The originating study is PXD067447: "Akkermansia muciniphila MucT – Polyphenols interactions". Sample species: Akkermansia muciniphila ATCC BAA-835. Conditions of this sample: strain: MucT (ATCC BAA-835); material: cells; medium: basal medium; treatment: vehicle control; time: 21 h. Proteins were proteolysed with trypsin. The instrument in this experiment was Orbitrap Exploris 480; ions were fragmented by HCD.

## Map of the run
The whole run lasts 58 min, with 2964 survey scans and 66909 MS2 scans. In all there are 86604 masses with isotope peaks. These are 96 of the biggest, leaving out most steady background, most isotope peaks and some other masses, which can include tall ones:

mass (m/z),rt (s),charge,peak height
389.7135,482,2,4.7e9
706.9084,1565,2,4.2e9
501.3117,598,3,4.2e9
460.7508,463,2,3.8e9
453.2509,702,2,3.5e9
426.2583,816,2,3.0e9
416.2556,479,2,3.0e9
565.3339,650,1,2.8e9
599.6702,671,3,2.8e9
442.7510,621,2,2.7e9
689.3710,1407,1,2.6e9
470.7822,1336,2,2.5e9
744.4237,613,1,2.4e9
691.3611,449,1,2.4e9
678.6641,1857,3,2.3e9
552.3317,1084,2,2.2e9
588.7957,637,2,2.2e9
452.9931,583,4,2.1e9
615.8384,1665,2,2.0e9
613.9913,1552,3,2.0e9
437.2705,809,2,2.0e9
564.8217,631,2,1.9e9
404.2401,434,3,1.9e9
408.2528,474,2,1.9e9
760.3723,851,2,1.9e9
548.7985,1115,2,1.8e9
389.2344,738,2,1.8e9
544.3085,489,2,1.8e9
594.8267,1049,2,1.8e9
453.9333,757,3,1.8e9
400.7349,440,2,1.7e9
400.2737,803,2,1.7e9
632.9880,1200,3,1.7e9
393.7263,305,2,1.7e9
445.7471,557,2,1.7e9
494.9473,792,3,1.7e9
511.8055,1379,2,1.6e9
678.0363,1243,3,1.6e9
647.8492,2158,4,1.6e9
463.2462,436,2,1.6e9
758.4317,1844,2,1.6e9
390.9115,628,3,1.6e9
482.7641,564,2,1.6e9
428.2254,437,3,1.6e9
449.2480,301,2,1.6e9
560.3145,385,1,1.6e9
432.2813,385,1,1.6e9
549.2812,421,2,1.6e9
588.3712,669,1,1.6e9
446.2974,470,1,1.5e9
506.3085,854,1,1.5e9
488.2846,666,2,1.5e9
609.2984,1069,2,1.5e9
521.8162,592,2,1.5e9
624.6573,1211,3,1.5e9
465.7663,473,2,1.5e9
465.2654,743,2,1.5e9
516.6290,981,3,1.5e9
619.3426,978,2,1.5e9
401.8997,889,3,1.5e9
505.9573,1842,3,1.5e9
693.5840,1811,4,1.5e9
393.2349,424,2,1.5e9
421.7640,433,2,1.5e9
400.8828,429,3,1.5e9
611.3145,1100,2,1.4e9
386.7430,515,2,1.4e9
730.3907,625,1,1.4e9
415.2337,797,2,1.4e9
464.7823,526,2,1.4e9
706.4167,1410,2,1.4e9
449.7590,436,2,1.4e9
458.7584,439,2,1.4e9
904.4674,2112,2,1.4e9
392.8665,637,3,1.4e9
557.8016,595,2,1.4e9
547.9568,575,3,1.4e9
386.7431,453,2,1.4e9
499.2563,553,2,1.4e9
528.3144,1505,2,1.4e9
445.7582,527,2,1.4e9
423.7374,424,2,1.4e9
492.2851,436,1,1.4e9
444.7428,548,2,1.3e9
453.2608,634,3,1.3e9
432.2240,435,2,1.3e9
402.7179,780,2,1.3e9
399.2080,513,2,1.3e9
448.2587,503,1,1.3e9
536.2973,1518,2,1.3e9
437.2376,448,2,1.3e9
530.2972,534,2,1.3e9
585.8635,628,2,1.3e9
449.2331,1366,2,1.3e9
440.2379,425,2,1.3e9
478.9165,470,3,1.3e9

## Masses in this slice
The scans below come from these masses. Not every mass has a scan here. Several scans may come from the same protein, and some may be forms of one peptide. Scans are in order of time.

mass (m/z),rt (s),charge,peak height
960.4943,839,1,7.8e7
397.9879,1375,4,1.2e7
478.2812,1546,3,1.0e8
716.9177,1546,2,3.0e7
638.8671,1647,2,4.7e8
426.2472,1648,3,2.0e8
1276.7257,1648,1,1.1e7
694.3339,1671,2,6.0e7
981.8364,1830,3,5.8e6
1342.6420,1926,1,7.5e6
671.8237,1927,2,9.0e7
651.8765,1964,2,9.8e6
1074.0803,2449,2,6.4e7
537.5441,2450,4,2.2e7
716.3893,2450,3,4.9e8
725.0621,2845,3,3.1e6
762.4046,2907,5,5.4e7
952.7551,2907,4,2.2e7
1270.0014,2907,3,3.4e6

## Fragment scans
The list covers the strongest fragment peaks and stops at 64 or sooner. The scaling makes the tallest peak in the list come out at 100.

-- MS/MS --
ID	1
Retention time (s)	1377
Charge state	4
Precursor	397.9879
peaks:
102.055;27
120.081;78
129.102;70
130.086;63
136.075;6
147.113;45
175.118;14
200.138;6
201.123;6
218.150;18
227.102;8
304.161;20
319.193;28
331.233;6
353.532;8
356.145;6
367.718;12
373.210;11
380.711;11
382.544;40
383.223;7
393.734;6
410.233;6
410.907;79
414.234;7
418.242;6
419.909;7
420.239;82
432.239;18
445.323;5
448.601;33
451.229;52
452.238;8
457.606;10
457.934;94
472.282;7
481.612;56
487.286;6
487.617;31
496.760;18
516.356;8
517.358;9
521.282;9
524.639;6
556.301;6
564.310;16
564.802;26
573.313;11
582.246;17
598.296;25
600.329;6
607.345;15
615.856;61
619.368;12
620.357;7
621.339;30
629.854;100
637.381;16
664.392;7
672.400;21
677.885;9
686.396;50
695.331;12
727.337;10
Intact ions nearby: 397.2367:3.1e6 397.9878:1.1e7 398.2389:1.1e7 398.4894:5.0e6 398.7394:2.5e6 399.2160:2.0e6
Annotated peaks: 102.06 imm. E, 120.08 imm. F, 129.10 y1-H2O, 130.09 y1-NH3, 147.11 y1, 200.14 y2-H2O, 201.12 y2-NH3, 218.15 y2, 331.23 y3, 353.53 b8^3+, 382.54 b9^3+, 383.22 b6-NH3^2+, 393.73 prec-NH3^4+, 420.24 b10^3+, 457.93 b11^3+, 481.61 b12^3+, 521.28 b8-NH3^2+, 564.31 b9-H2O^2+, 564.80 b9-NH3^2+, 573.31 b9^2+, 621.34 b10-NH3^2+, 629.85 b10^2+, 677.89 b11-NH3^2+, 686.40 b11^2+
Rank 1: RRLAERFESLLAK - 0.90
From: Methylmalonyl-CoA mutase (Amuc_1984, B2UNS9)
Probably mixed in: KRPAPSPEEFFER (4+), giving 175.12 y1, 304.16 y2, 451.23 y3, 598.30 y4, 637.38 b6, 727.34 y5

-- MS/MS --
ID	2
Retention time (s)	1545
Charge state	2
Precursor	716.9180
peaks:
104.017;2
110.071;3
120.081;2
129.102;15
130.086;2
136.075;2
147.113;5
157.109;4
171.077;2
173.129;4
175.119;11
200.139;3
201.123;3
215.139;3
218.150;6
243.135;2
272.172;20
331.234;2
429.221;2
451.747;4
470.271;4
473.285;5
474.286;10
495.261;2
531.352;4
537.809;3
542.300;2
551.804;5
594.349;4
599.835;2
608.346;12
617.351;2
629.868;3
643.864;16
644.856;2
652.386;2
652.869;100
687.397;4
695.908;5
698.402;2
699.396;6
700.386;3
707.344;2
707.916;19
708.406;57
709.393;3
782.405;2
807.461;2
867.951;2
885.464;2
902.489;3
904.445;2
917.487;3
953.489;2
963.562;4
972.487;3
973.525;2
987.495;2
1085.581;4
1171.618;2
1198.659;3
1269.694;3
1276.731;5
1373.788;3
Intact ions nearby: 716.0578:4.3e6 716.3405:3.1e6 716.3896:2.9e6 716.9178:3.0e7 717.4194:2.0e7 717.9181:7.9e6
Against scan 1, the neutral mass is about 156.10 Da lighter. The peaks in common include scan 1's y1, y2 and y3. Moved by the same mass, divided by the ion's charge: that scan's b9^2+ to 495.26 (b8^2+ here), b10^2+ to 551.80 (b9^2+ here), b11^2+ to 608.35 (b10^2+ here).
Annotated peaks: 120.08 imm. F, 129.10 y1-H2O, 130.09 y1-NH3, 147.11 y1, 200.14 y2-H2O, 201.12 y2-NH3, 218.15 y2, 331.23 y3, 451.75 b7^2+, 470.27 b4, 473.29 y8-H2O^2+, 495.26 b8^2+, 531.35 y5, 551.80 b9^2+, 599.84 b10-NH3^2+, 608.35 b10^2+, 629.87 y11-H2O^2+, 643.86 b11^2+, 707.92 prec-H2O^2+, 708.41 prec-NH3^2+, 807.46 y7, 885.46 b7-NH3, 902.49 b7, 963.56 y8, 972.49 b8-NH3, 1085.58 b9-NH3, 1198.66 b10-NH3, 1269.69 b11-NH3, 1276.73 y11
Rank 1: RLAERFESLLAK - 0.99
From: Methylmalonyl-CoA mutase (Amuc_1984, B2UNS9)

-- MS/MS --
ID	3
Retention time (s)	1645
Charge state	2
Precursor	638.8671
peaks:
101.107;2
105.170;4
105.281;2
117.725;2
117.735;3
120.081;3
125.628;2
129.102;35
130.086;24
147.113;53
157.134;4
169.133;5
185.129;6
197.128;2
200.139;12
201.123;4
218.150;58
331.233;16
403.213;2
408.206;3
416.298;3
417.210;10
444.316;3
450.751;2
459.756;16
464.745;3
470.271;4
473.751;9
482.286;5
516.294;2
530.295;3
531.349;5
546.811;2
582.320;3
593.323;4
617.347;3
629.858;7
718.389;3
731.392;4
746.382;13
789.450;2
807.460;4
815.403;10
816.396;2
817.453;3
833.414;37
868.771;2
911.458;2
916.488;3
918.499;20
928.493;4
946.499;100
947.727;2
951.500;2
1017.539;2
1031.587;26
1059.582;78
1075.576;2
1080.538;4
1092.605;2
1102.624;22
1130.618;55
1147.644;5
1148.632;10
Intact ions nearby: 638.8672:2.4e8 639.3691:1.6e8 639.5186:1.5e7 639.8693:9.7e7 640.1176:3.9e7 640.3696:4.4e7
Against scan 2, the neutral mass is about 156.10 Da lighter. Shared peaks include scan 2's y1, y2, y3, y5 and y7. Shifted by that mass, divided by the ion's charge: scan 2's b7 to 746.38 (b6 here), b8^2+ to 417.21 (b7^2+ here), b9^2+ to 473.75 (b8^2+ here), b10^2+ to 530.30 (b9^2+ here).
Annotated peaks: 101.11 imm. K, 120.08 imm. F, 129.10 y1-H2O, 130.09 y1-NH3, 147.11 y1, 157.13 a2, 185.13 b2, 200.14 y2-H2O, 201.12 y2-NH3, 218.15 y2, 331.23 y3, 408.21 b7-H2O^2+, 417.21 b7^2+, 444.32 y4, 464.75 b8-H2O^2+, 470.27 b4, 473.75 b8^2+, 482.29 y8^2+, 530.30 b9^2+, 531.35 y5, 546.81 y9^2+, 582.32 y10^2+, 629.86 prec-H2O^2+, 718.39 a6, 746.38 b6, 789.45 y7-H2O, 807.46 y7, 815.40 b7-H2O, 833.41 b7, 918.50 a8, 928.49 b8-H2O, 946.50 b8, 1031.59 a9, 1059.58 b9, 1075.58 y9-NH3, 1092.61 y9, 1102.62 a10, 1130.62 b10
Rank 1: LAERFESLLAK - 0.99
From: Methylmalonyl-CoA mutase (Amuc_1984, B2UNS9)

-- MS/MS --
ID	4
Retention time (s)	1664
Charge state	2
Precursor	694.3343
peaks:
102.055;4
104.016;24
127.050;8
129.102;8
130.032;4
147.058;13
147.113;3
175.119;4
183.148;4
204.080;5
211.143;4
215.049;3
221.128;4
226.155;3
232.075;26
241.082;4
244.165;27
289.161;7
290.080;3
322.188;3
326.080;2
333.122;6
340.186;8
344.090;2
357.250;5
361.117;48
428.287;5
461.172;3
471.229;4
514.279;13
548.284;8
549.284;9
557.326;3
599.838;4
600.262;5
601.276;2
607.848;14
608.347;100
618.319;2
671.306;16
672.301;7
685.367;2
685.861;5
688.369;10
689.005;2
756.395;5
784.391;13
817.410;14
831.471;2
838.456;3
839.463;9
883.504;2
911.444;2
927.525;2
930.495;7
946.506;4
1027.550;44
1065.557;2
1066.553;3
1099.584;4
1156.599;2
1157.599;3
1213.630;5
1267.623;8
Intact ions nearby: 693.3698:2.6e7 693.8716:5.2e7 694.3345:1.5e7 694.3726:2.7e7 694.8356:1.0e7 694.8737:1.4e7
Annotated peaks: 102.06 imm. E, 129.10 y1-H2O, 147.06 a1, 147.11 y1, 183.15 int(PL-CO), 204.08 a2, 211.14 int(PL), 226.16 y2-H2O, 232.08 b2, 244.17 y2, 333.12 a3, 340.19 int(EPL), 357.25 y3, 361.12 b3, 428.29 y4, 461.17 int(EMEA), 471.23 int(PLEM), 514.28 y9^2+, 557.33 y5, 671.31 int(PLEMEA), 688.37 y6, 817.41 y7, 930.50 y8, 1027.55 y9, 1156.60 y10, 1157.60 y10 iso1
Rank 1: C(+71.04)GEPLEMEALPK - 0.75
From: Methylmalonyl-CoA mutase (Amuc_1984, B2UNS9), if the peptide is right

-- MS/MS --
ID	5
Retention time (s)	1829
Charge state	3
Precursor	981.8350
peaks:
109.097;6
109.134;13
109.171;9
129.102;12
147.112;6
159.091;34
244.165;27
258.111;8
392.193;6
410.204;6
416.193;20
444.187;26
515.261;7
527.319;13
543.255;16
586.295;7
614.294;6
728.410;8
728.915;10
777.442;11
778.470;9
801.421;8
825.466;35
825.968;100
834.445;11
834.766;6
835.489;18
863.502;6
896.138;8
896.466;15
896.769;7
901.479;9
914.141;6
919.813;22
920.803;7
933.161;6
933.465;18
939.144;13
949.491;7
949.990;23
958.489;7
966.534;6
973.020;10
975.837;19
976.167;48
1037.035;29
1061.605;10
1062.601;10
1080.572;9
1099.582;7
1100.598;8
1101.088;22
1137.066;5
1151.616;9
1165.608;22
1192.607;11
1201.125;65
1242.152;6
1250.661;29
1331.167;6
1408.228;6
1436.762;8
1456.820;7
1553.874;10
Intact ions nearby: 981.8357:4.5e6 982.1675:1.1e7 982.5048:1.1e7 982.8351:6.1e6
Annotated peaks: 129.10 y1-H2O, 147.11 y1, 159.09 imm. W, 258.11 b3, 416.19 a4, 444.19 b4, 515.26 a5, 543.26 b5, 586.30 b11^2+, 614.29 b6, 778.47 y6, 835.49 y7, 896.14 y23^3+, 896.47 y23^3+ iso1, 919.81 y24^3+, 949.49 y8-NH3, 966.53 y8, 975.84 prec-H2O^3+, 976.17 prec-NH3^3+, 1037.04 y18^2+, 1080.57 y9, 1101.09 y19^2+, 1151.62 y10, 1165.61 y20^2+, 1192.61 y21-NH3^2+, 1201.13 y21^2+, 1242.15 y22-NH3^2+, 1250.66 y22^2+
Rank 1: ADAWVAEKGSRPMVFFANMGPLRQHK - 0.99
From: Methylmalonyl-CoA mutase (Amuc_1984, B2UNS9)

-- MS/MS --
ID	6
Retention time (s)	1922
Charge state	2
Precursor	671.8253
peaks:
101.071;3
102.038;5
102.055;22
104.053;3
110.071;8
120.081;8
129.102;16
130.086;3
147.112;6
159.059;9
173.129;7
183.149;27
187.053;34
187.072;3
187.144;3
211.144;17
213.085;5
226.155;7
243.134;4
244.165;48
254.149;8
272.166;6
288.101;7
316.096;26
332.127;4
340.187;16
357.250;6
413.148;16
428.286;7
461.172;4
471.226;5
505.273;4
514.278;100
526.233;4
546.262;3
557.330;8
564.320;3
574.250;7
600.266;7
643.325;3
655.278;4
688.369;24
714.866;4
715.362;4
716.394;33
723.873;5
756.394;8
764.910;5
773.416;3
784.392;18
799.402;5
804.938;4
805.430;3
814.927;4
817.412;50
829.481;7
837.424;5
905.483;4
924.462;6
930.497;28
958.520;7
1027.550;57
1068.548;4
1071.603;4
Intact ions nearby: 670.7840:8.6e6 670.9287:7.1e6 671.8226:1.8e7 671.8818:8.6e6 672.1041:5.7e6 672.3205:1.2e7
Annotated peaks: 102.04 a1, 102.06 imm. E, 104.05 imm. M, 129.10 y1-H2O, 130.09 y1-NH3, 147.11 y1, 159.06 a2, 183.15 int(PL-CO), 187.05 b2, 187.07 int(GE), 211.14 int(PL), 226.16 y2-H2O, 243.13 int(LE), 244.17 y2, 288.10 a3, 316.10 b3, 332.13 int(MEA), 340.19 int(EPL), 357.25 y3, 413.15 b4, 428.29 y4, 461.17 int(EMEA), 471.23 int(PLEM), 505.27 y9-H2O^2+, 514.28 y9^2+, 526.23 b5, 557.33 y5, 600.27 int(PLEME), 655.28 b6, 688.37 y6, 799.40 y7-H2O, 817.41 y7, 930.50 y8, 1027.55 y9
Rank 1: (+26.02)-CGEPLEMEALPK - 0.90
From: Methylmalonyl-CoA mutase (Amuc_1984, B2UNS9)

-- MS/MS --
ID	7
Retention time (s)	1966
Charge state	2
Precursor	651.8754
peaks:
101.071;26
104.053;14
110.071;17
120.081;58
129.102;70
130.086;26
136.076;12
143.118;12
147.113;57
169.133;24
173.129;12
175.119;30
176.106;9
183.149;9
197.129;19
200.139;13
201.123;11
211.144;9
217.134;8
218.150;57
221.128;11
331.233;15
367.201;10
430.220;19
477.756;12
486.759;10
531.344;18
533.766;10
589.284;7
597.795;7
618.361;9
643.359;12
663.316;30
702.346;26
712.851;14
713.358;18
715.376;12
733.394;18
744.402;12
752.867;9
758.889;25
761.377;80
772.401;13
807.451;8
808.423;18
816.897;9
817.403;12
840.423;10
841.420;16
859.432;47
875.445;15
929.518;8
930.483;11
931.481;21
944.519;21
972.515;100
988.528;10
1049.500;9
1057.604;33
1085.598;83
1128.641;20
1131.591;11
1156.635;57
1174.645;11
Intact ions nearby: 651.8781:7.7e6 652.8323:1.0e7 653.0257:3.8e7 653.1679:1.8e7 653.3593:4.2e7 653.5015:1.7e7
Relative to scan 3, this peptide measures about 26.02 Da heavier. Shared peaks include scan 3's y1, y2, y3, y5 and y7. Shifted by that mass, divided by the ion's charge: scan 3's b2 to 211.14, b6 to 772.40, b7 to 859.43, b7^2+ to 430.22, b8 to 972.52.
Annotated peaks: 120.08 imm. F, 129.10 y1-H2O, 130.09 y1-NH3, 147.11 y1, 183.15 a2, 200.14 y2-H2O, 201.12 y2-NH3, 211.14 b2, 218.15 y2, 331.23 y3, 430.22 b7^2+, 477.76 b8-H2O^2+, 486.76 b8^2+, 531.34 y5, 643.36 b5, 744.40 a6, 772.40 b6, 807.45 y7, 841.42 b7-H2O, 859.43 b7, 944.52 a8, 972.52 b8, 1057.60 a9, 1085.60 b9, 1128.64 a10, 1156.64 b10
Rank 1: (+26.02)-LAERFESLLAK - 0.85
From: Methylmalonyl-CoA mutase (Amuc_1984, B2UNS9)

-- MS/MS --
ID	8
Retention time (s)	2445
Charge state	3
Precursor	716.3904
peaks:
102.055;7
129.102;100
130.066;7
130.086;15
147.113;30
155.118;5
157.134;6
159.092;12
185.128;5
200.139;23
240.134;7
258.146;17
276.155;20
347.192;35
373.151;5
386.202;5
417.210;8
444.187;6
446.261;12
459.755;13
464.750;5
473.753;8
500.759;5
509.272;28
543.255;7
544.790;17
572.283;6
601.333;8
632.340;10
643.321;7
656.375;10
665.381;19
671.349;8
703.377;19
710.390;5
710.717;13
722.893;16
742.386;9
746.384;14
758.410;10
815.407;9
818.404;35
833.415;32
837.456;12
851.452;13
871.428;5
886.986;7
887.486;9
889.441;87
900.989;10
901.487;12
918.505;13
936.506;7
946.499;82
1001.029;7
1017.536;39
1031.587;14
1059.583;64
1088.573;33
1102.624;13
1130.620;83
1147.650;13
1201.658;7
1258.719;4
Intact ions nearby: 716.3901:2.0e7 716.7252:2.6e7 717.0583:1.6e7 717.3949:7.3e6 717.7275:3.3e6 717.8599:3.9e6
Relative to scan 3, the neutral mass is about 870.43 Da heavier. Shared peaks include that scan's b6, b7, b7^2+, b8, b8^2+, b9, b10 and y1. Shifted by that mass: that scan's y2 to 1088.57 (y10 here), y3 to 1201.66 (y11 here).
Annotated peaks: 102.06 imm. E, 129.10 y1-H2O, 130.07 y2-NH3^2+, 130.09 y1-NH3, 147.11 y1, 157.13 a2, 159.09 imm. W, 185.13 b2, 200.14 int(AK), 258.15 y2-H2O, 276.16 y2, 347.19 y3, 373.15 int(DAW), 386.20 int(AKAD), 417.21 b7^2+, 444.19 int(ADAW), 446.26 y4, 464.75 b8-H2O^2+, 473.75 b8^2+, 500.76 y9-NH3^2+, 509.27 y9^2+, 544.79 y10^2+, 601.33 y11^2+, 632.34 y5, 656.38 b12-H2O^2+, 665.38 b12^2+, 703.38 y6, 710.39 prec-H2O^3+, 710.72 prec-NH3^3+, 722.89 b13^2+, 746.38 b6, 758.41 b14^2+, 815.41 b7-H2O, 818.40 y7, 833.42 b7, 851.45 b15^2+, 871.43 y8-H2O, 889.44 y8, 900.99 b16^2+, 901.49 b16^2+ iso1, 918.51 a8, 936.51 b17^2+, 946.50 b8, 1001.03 b18^2+, 1017.54 y9, 1031.59 a9, 1059.58 b9, 1088.57 y10, 1102.62 a10, 1130.62 b10, 1201.66 y11, 1258.72 b11
Rank 1: LAERFESLLAKADAWVAEK - 0.99
From: Methylmalonyl-CoA mutase (Amuc_1984, B2UNS9)

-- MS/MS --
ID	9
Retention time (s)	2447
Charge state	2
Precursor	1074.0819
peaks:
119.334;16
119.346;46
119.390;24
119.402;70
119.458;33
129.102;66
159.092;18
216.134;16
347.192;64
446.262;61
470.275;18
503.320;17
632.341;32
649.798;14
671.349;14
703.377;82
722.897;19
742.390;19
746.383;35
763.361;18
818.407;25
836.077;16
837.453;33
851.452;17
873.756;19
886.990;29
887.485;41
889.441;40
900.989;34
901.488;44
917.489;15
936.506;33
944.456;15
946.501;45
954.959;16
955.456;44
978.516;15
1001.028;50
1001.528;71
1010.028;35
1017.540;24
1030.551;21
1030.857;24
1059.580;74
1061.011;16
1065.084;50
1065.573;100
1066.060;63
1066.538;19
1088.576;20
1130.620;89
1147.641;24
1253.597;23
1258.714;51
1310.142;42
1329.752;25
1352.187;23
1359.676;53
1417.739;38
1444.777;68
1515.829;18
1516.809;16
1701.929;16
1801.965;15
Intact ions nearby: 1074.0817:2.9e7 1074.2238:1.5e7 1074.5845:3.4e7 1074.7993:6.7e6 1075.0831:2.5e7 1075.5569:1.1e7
The same neutral mass as scan 8, at another charge and at about the same time. Recurring here: that scan's y3, y4, y5, y6, y7, y8, y9 and y10.
Annotated peaks: 129.10 y1-H2O, 159.09 imm. W, 347.19 y3, 446.26 y4, 470.28 b4, 632.34 y5, 703.38 y6, 722.90 b13^2+, 746.38 b6, 818.41 y7, 851.45 b15^2+, 889.44 y8, 900.99 b16^2+, 901.49 b16^2+ iso1, 917.49 y16^2+, 936.51 b17^2+, 946.50 b8, 1001.03 b18^2+, 1001.53 b18^2+ iso1, 1017.54 y9, 1059.58 b9, 1065.08 prec-H2O^2+, 1065.57 prec-NH3^2+, 1088.58 y10, 1130.62 b10, 1258.71 b11, 1329.75 b12, 1444.78 b13, 1515.83 b14
Rank 1: LAERFESLLAKADAWVAEK - 0.99
From: Methylmalonyl-CoA mutase (Amuc_1984, B2UNS9)

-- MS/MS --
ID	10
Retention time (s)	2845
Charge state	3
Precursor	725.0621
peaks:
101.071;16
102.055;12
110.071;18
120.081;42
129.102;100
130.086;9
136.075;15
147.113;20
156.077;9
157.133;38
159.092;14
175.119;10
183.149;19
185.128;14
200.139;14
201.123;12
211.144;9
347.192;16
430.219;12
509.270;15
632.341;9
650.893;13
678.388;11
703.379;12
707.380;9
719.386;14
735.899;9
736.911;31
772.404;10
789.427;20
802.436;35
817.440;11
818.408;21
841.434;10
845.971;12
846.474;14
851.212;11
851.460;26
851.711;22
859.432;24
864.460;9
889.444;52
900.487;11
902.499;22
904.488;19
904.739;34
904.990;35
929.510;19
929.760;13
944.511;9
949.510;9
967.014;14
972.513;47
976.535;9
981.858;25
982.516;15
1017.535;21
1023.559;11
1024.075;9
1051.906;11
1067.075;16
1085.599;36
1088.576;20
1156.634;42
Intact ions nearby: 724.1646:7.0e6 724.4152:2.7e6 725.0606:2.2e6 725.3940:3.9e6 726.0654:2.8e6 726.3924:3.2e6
Relative to scan 8, the neutral mass is about 26.02 Da heavier. Shared peaks include scan 8's y3, y5, y6, y7, y8, y9, y9^2+ and y10. Shifted by that mass, divided by the ion's charge: that scan's b2 to 211.14, b6 to 772.40, b7 to 859.43, b7^2+ to 430.22, b8 to 972.51.
Annotated peaks: 102.06 imm. E, 120.08 imm. F, 129.10 y1-H2O, 130.09 y1-NH3, 147.11 y1, 157.13 int(LA-CO), 159.09 imm. W, 183.15 a2, 185.13 int(LA), 200.14 int(AK), 201.12 int(SL), 211.14 b2, 347.19 y3, 430.22 b7^2+, 509.27 y9^2+, 632.34 y5, 678.39 b12^2+, 703.38 y6, 719.39 prec-NH3^3+, 735.90 b13^2+, 772.40 b6, 818.41 y7, 859.43 b7, 864.46 b15^2+, 889.44 y8, 904.99 b16-H2O^2+, 949.51 b17^2+, 972.51 b8, 1017.54 y9, 1085.60 b9, 1088.58 y10, 1156.63 b10
Rank 1: (+26.02)-LAERFESLLAKADAWVAEK - 0.65
From: Methylmalonyl-CoA mutase (Amuc_1984, B2UNS9), if the peptide is right

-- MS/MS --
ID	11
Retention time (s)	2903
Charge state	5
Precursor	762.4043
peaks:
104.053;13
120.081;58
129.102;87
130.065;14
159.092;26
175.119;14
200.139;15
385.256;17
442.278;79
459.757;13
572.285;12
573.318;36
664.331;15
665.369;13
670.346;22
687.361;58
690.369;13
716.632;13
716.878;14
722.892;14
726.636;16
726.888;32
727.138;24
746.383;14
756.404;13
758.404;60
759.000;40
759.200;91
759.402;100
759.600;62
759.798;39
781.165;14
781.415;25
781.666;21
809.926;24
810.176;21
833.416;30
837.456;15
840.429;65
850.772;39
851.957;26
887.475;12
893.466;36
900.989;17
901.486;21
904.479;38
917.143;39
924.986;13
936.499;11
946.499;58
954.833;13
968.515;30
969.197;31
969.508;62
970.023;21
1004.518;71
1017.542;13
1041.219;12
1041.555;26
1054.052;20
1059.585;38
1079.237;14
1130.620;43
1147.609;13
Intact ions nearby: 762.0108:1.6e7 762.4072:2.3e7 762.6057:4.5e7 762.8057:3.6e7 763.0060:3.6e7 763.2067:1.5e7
Relative to scan 8, the neutral mass is about 1660.84 Da heavier. The peaks in common include that scan's b6, b7, b8, b9, b10, b13^2+, b16^2+ and b17^2+.
Annotated peaks: 104.05 imm. M, 120.08 imm. F, 159.09 imm. W, 175.12 y1, 200.14 int(AK), 385.26 y3, 442.28 y4, 573.32 y5, 687.36 y6, 722.89 b13^2+, 746.38 b6, 758.40 y7, 759.00 prec-NH3^5+, 759.20 prec-NH3^5+ iso1, 759.40 prec-NH3^5+ iso2, 759.60 prec-NH3^5+ iso3, 833.42 b7, 840.43 y15^2+, 850.77 y23^3+, 893.47 y24^3+, 900.99 b16^2+, 901.49 b16^2+ iso1, 904.48 y16^2+, 917.14 y25^3+, 936.50 b17^2+, 946.50 b8, 954.83 y26^3+, 968.52 b26^3+, 1004.52 y18^2+, 1017.54 b27^3+, 1041.22 b28^3+, 1041.56 b28^3+ iso1, 1054.05 y19^2+, 1059.59 b9, 1079.24 b29^3+, 1130.62 b10
Rank 1: LAERFESLLAKADAWVAEKGSRPMVFFANMGPLR - 0.99
From: Methylmalonyl-CoA mutase (Amuc_1984, B2UNS9)

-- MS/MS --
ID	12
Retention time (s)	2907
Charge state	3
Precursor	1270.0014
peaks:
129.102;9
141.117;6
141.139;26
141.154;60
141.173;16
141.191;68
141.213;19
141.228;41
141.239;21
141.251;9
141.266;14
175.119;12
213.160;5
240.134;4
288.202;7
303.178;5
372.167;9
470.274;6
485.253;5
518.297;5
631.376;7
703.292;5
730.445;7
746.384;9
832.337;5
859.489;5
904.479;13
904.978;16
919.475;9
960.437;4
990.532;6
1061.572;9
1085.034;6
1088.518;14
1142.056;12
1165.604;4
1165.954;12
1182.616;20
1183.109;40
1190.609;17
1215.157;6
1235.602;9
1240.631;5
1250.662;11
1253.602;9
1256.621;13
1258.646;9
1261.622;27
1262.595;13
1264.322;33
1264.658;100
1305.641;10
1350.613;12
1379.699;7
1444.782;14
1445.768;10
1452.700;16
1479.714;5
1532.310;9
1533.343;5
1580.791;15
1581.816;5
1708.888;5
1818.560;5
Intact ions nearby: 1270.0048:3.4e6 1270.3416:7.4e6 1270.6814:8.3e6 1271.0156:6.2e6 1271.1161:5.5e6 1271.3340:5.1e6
The same neutral mass as scan 11, at another charge and at about the same time. Shared peaks include that scan's b6, y1 and y16^2+.
Annotated peaks: 175.12 y1, 288.20 y2, 470.27 b4, 746.38 b6, 904.48 y16^2+, 904.98 y16^2+ iso1, 1182.62 y21^2+, 1183.11 y21^2+ iso1, 1215.16 b22^2+, 1264.32 prec-NH3^3+, 1264.66 prec-NH3^3+ iso1, 1379.70 y12, 1444.78 b13
Rank 1: LAERFESLLAKADAWVAEKGSRPMVFFANMGPLR - 0.60
From: Methylmalonyl-CoA mutase (Amuc_1984, B2UNS9), if the peptide is right
Probably mixed in: AWNLCDEKKFDEAMEVLTELR (2+), giving 372.17 b3, 485.25 b4, 518.30 y4, 631.38 y5, 703.29 b6, 730.45 y6, 832.34 b7, 859.49 y7, 990.53 y8, 1061.57 y9, 1088.52 b9, 1190.61 y10, 1305.64 y11, 1350.61 b11, 1452.70 y12, 1708.89 y14

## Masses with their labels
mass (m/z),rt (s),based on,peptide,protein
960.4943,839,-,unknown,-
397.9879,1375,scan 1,RRLAERFESLLAK,Methylmalonyl-CoA mutase (B2UNS9)
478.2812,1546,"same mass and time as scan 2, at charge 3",RLAERFESLLAK,Methylmalonyl-CoA mutase (B2UNS9)
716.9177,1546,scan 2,RLAERFESLLAK,Methylmalonyl-CoA mutase (B2UNS9)
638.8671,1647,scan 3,LAERFESLLAK,Methylmalonyl-CoA mutase (B2UNS9)
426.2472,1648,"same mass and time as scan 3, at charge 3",LAERFESLLAK,Methylmalonyl-CoA mutase (B2UNS9)
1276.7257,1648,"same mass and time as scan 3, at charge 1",LAERFESLLAK,Methylmalonyl-CoA mutase (B2UNS9)
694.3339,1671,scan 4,C(+71.04)GEPLEMEALPK (uncertain),"Methylmalonyl-CoA mutase (B2UNS9), if the peptide is right"
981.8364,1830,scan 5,ADAWVAEKGSRPMVFFANMGPLRQHK,Methylmalonyl-CoA mutase (B2UNS9)
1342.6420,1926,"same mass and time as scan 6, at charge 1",(+26.02)-CGEPLEMEALPK,Methylmalonyl-CoA mutase (B2UNS9)
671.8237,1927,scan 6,(+26.02)-CGEPLEMEALPK,Methylmalonyl-CoA mutase (B2UNS9)
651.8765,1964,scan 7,(+26.02)-LAERFESLLAK,Methylmalonyl-CoA mutase (B2UNS9)
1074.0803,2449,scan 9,LAERFESLLAKADAWVAEK,Methylmalonyl-CoA mutase (B2UNS9)
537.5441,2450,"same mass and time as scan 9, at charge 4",LAERFESLLAKADAWVAEK,Methylmalonyl-CoA mutase (B2UNS9)
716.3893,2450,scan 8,LAERFESLLAKADAWVAEK,Methylmalonyl-CoA mutase (B2UNS9)
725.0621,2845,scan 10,(+26.02)-LAERFESLLAKADAWVAEK (uncertain),"Methylmalonyl-CoA mutase (B2UNS9), if the peptide is right"
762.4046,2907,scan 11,LAERFESLLAKADAWVAEKGSRPMVFFANMGPLR,Methylmalonyl-CoA mutase (B2UNS9)
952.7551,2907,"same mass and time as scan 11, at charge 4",LAERFESLLAKADAWVAEKGSRPMVFFANMGPLR,Methylmalonyl-CoA mutase (B2UNS9)
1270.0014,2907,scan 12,LAERFESLLAKADAWVAEKGSRPMVFFANMGPLR (uncertain),"Methylmalonyl-CoA mutase (B2UNS9), if the peptide is right"

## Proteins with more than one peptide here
- Scans 1, 2, 3, 5, 6, 7, 8, 9 and 11: 7 peptides of Methylmalonyl-CoA mutase (Amuc_1984, B2UNS9). These scans cover residues 523-573 of its 684 residues. Scans 4, 10 and 12 may belong here too.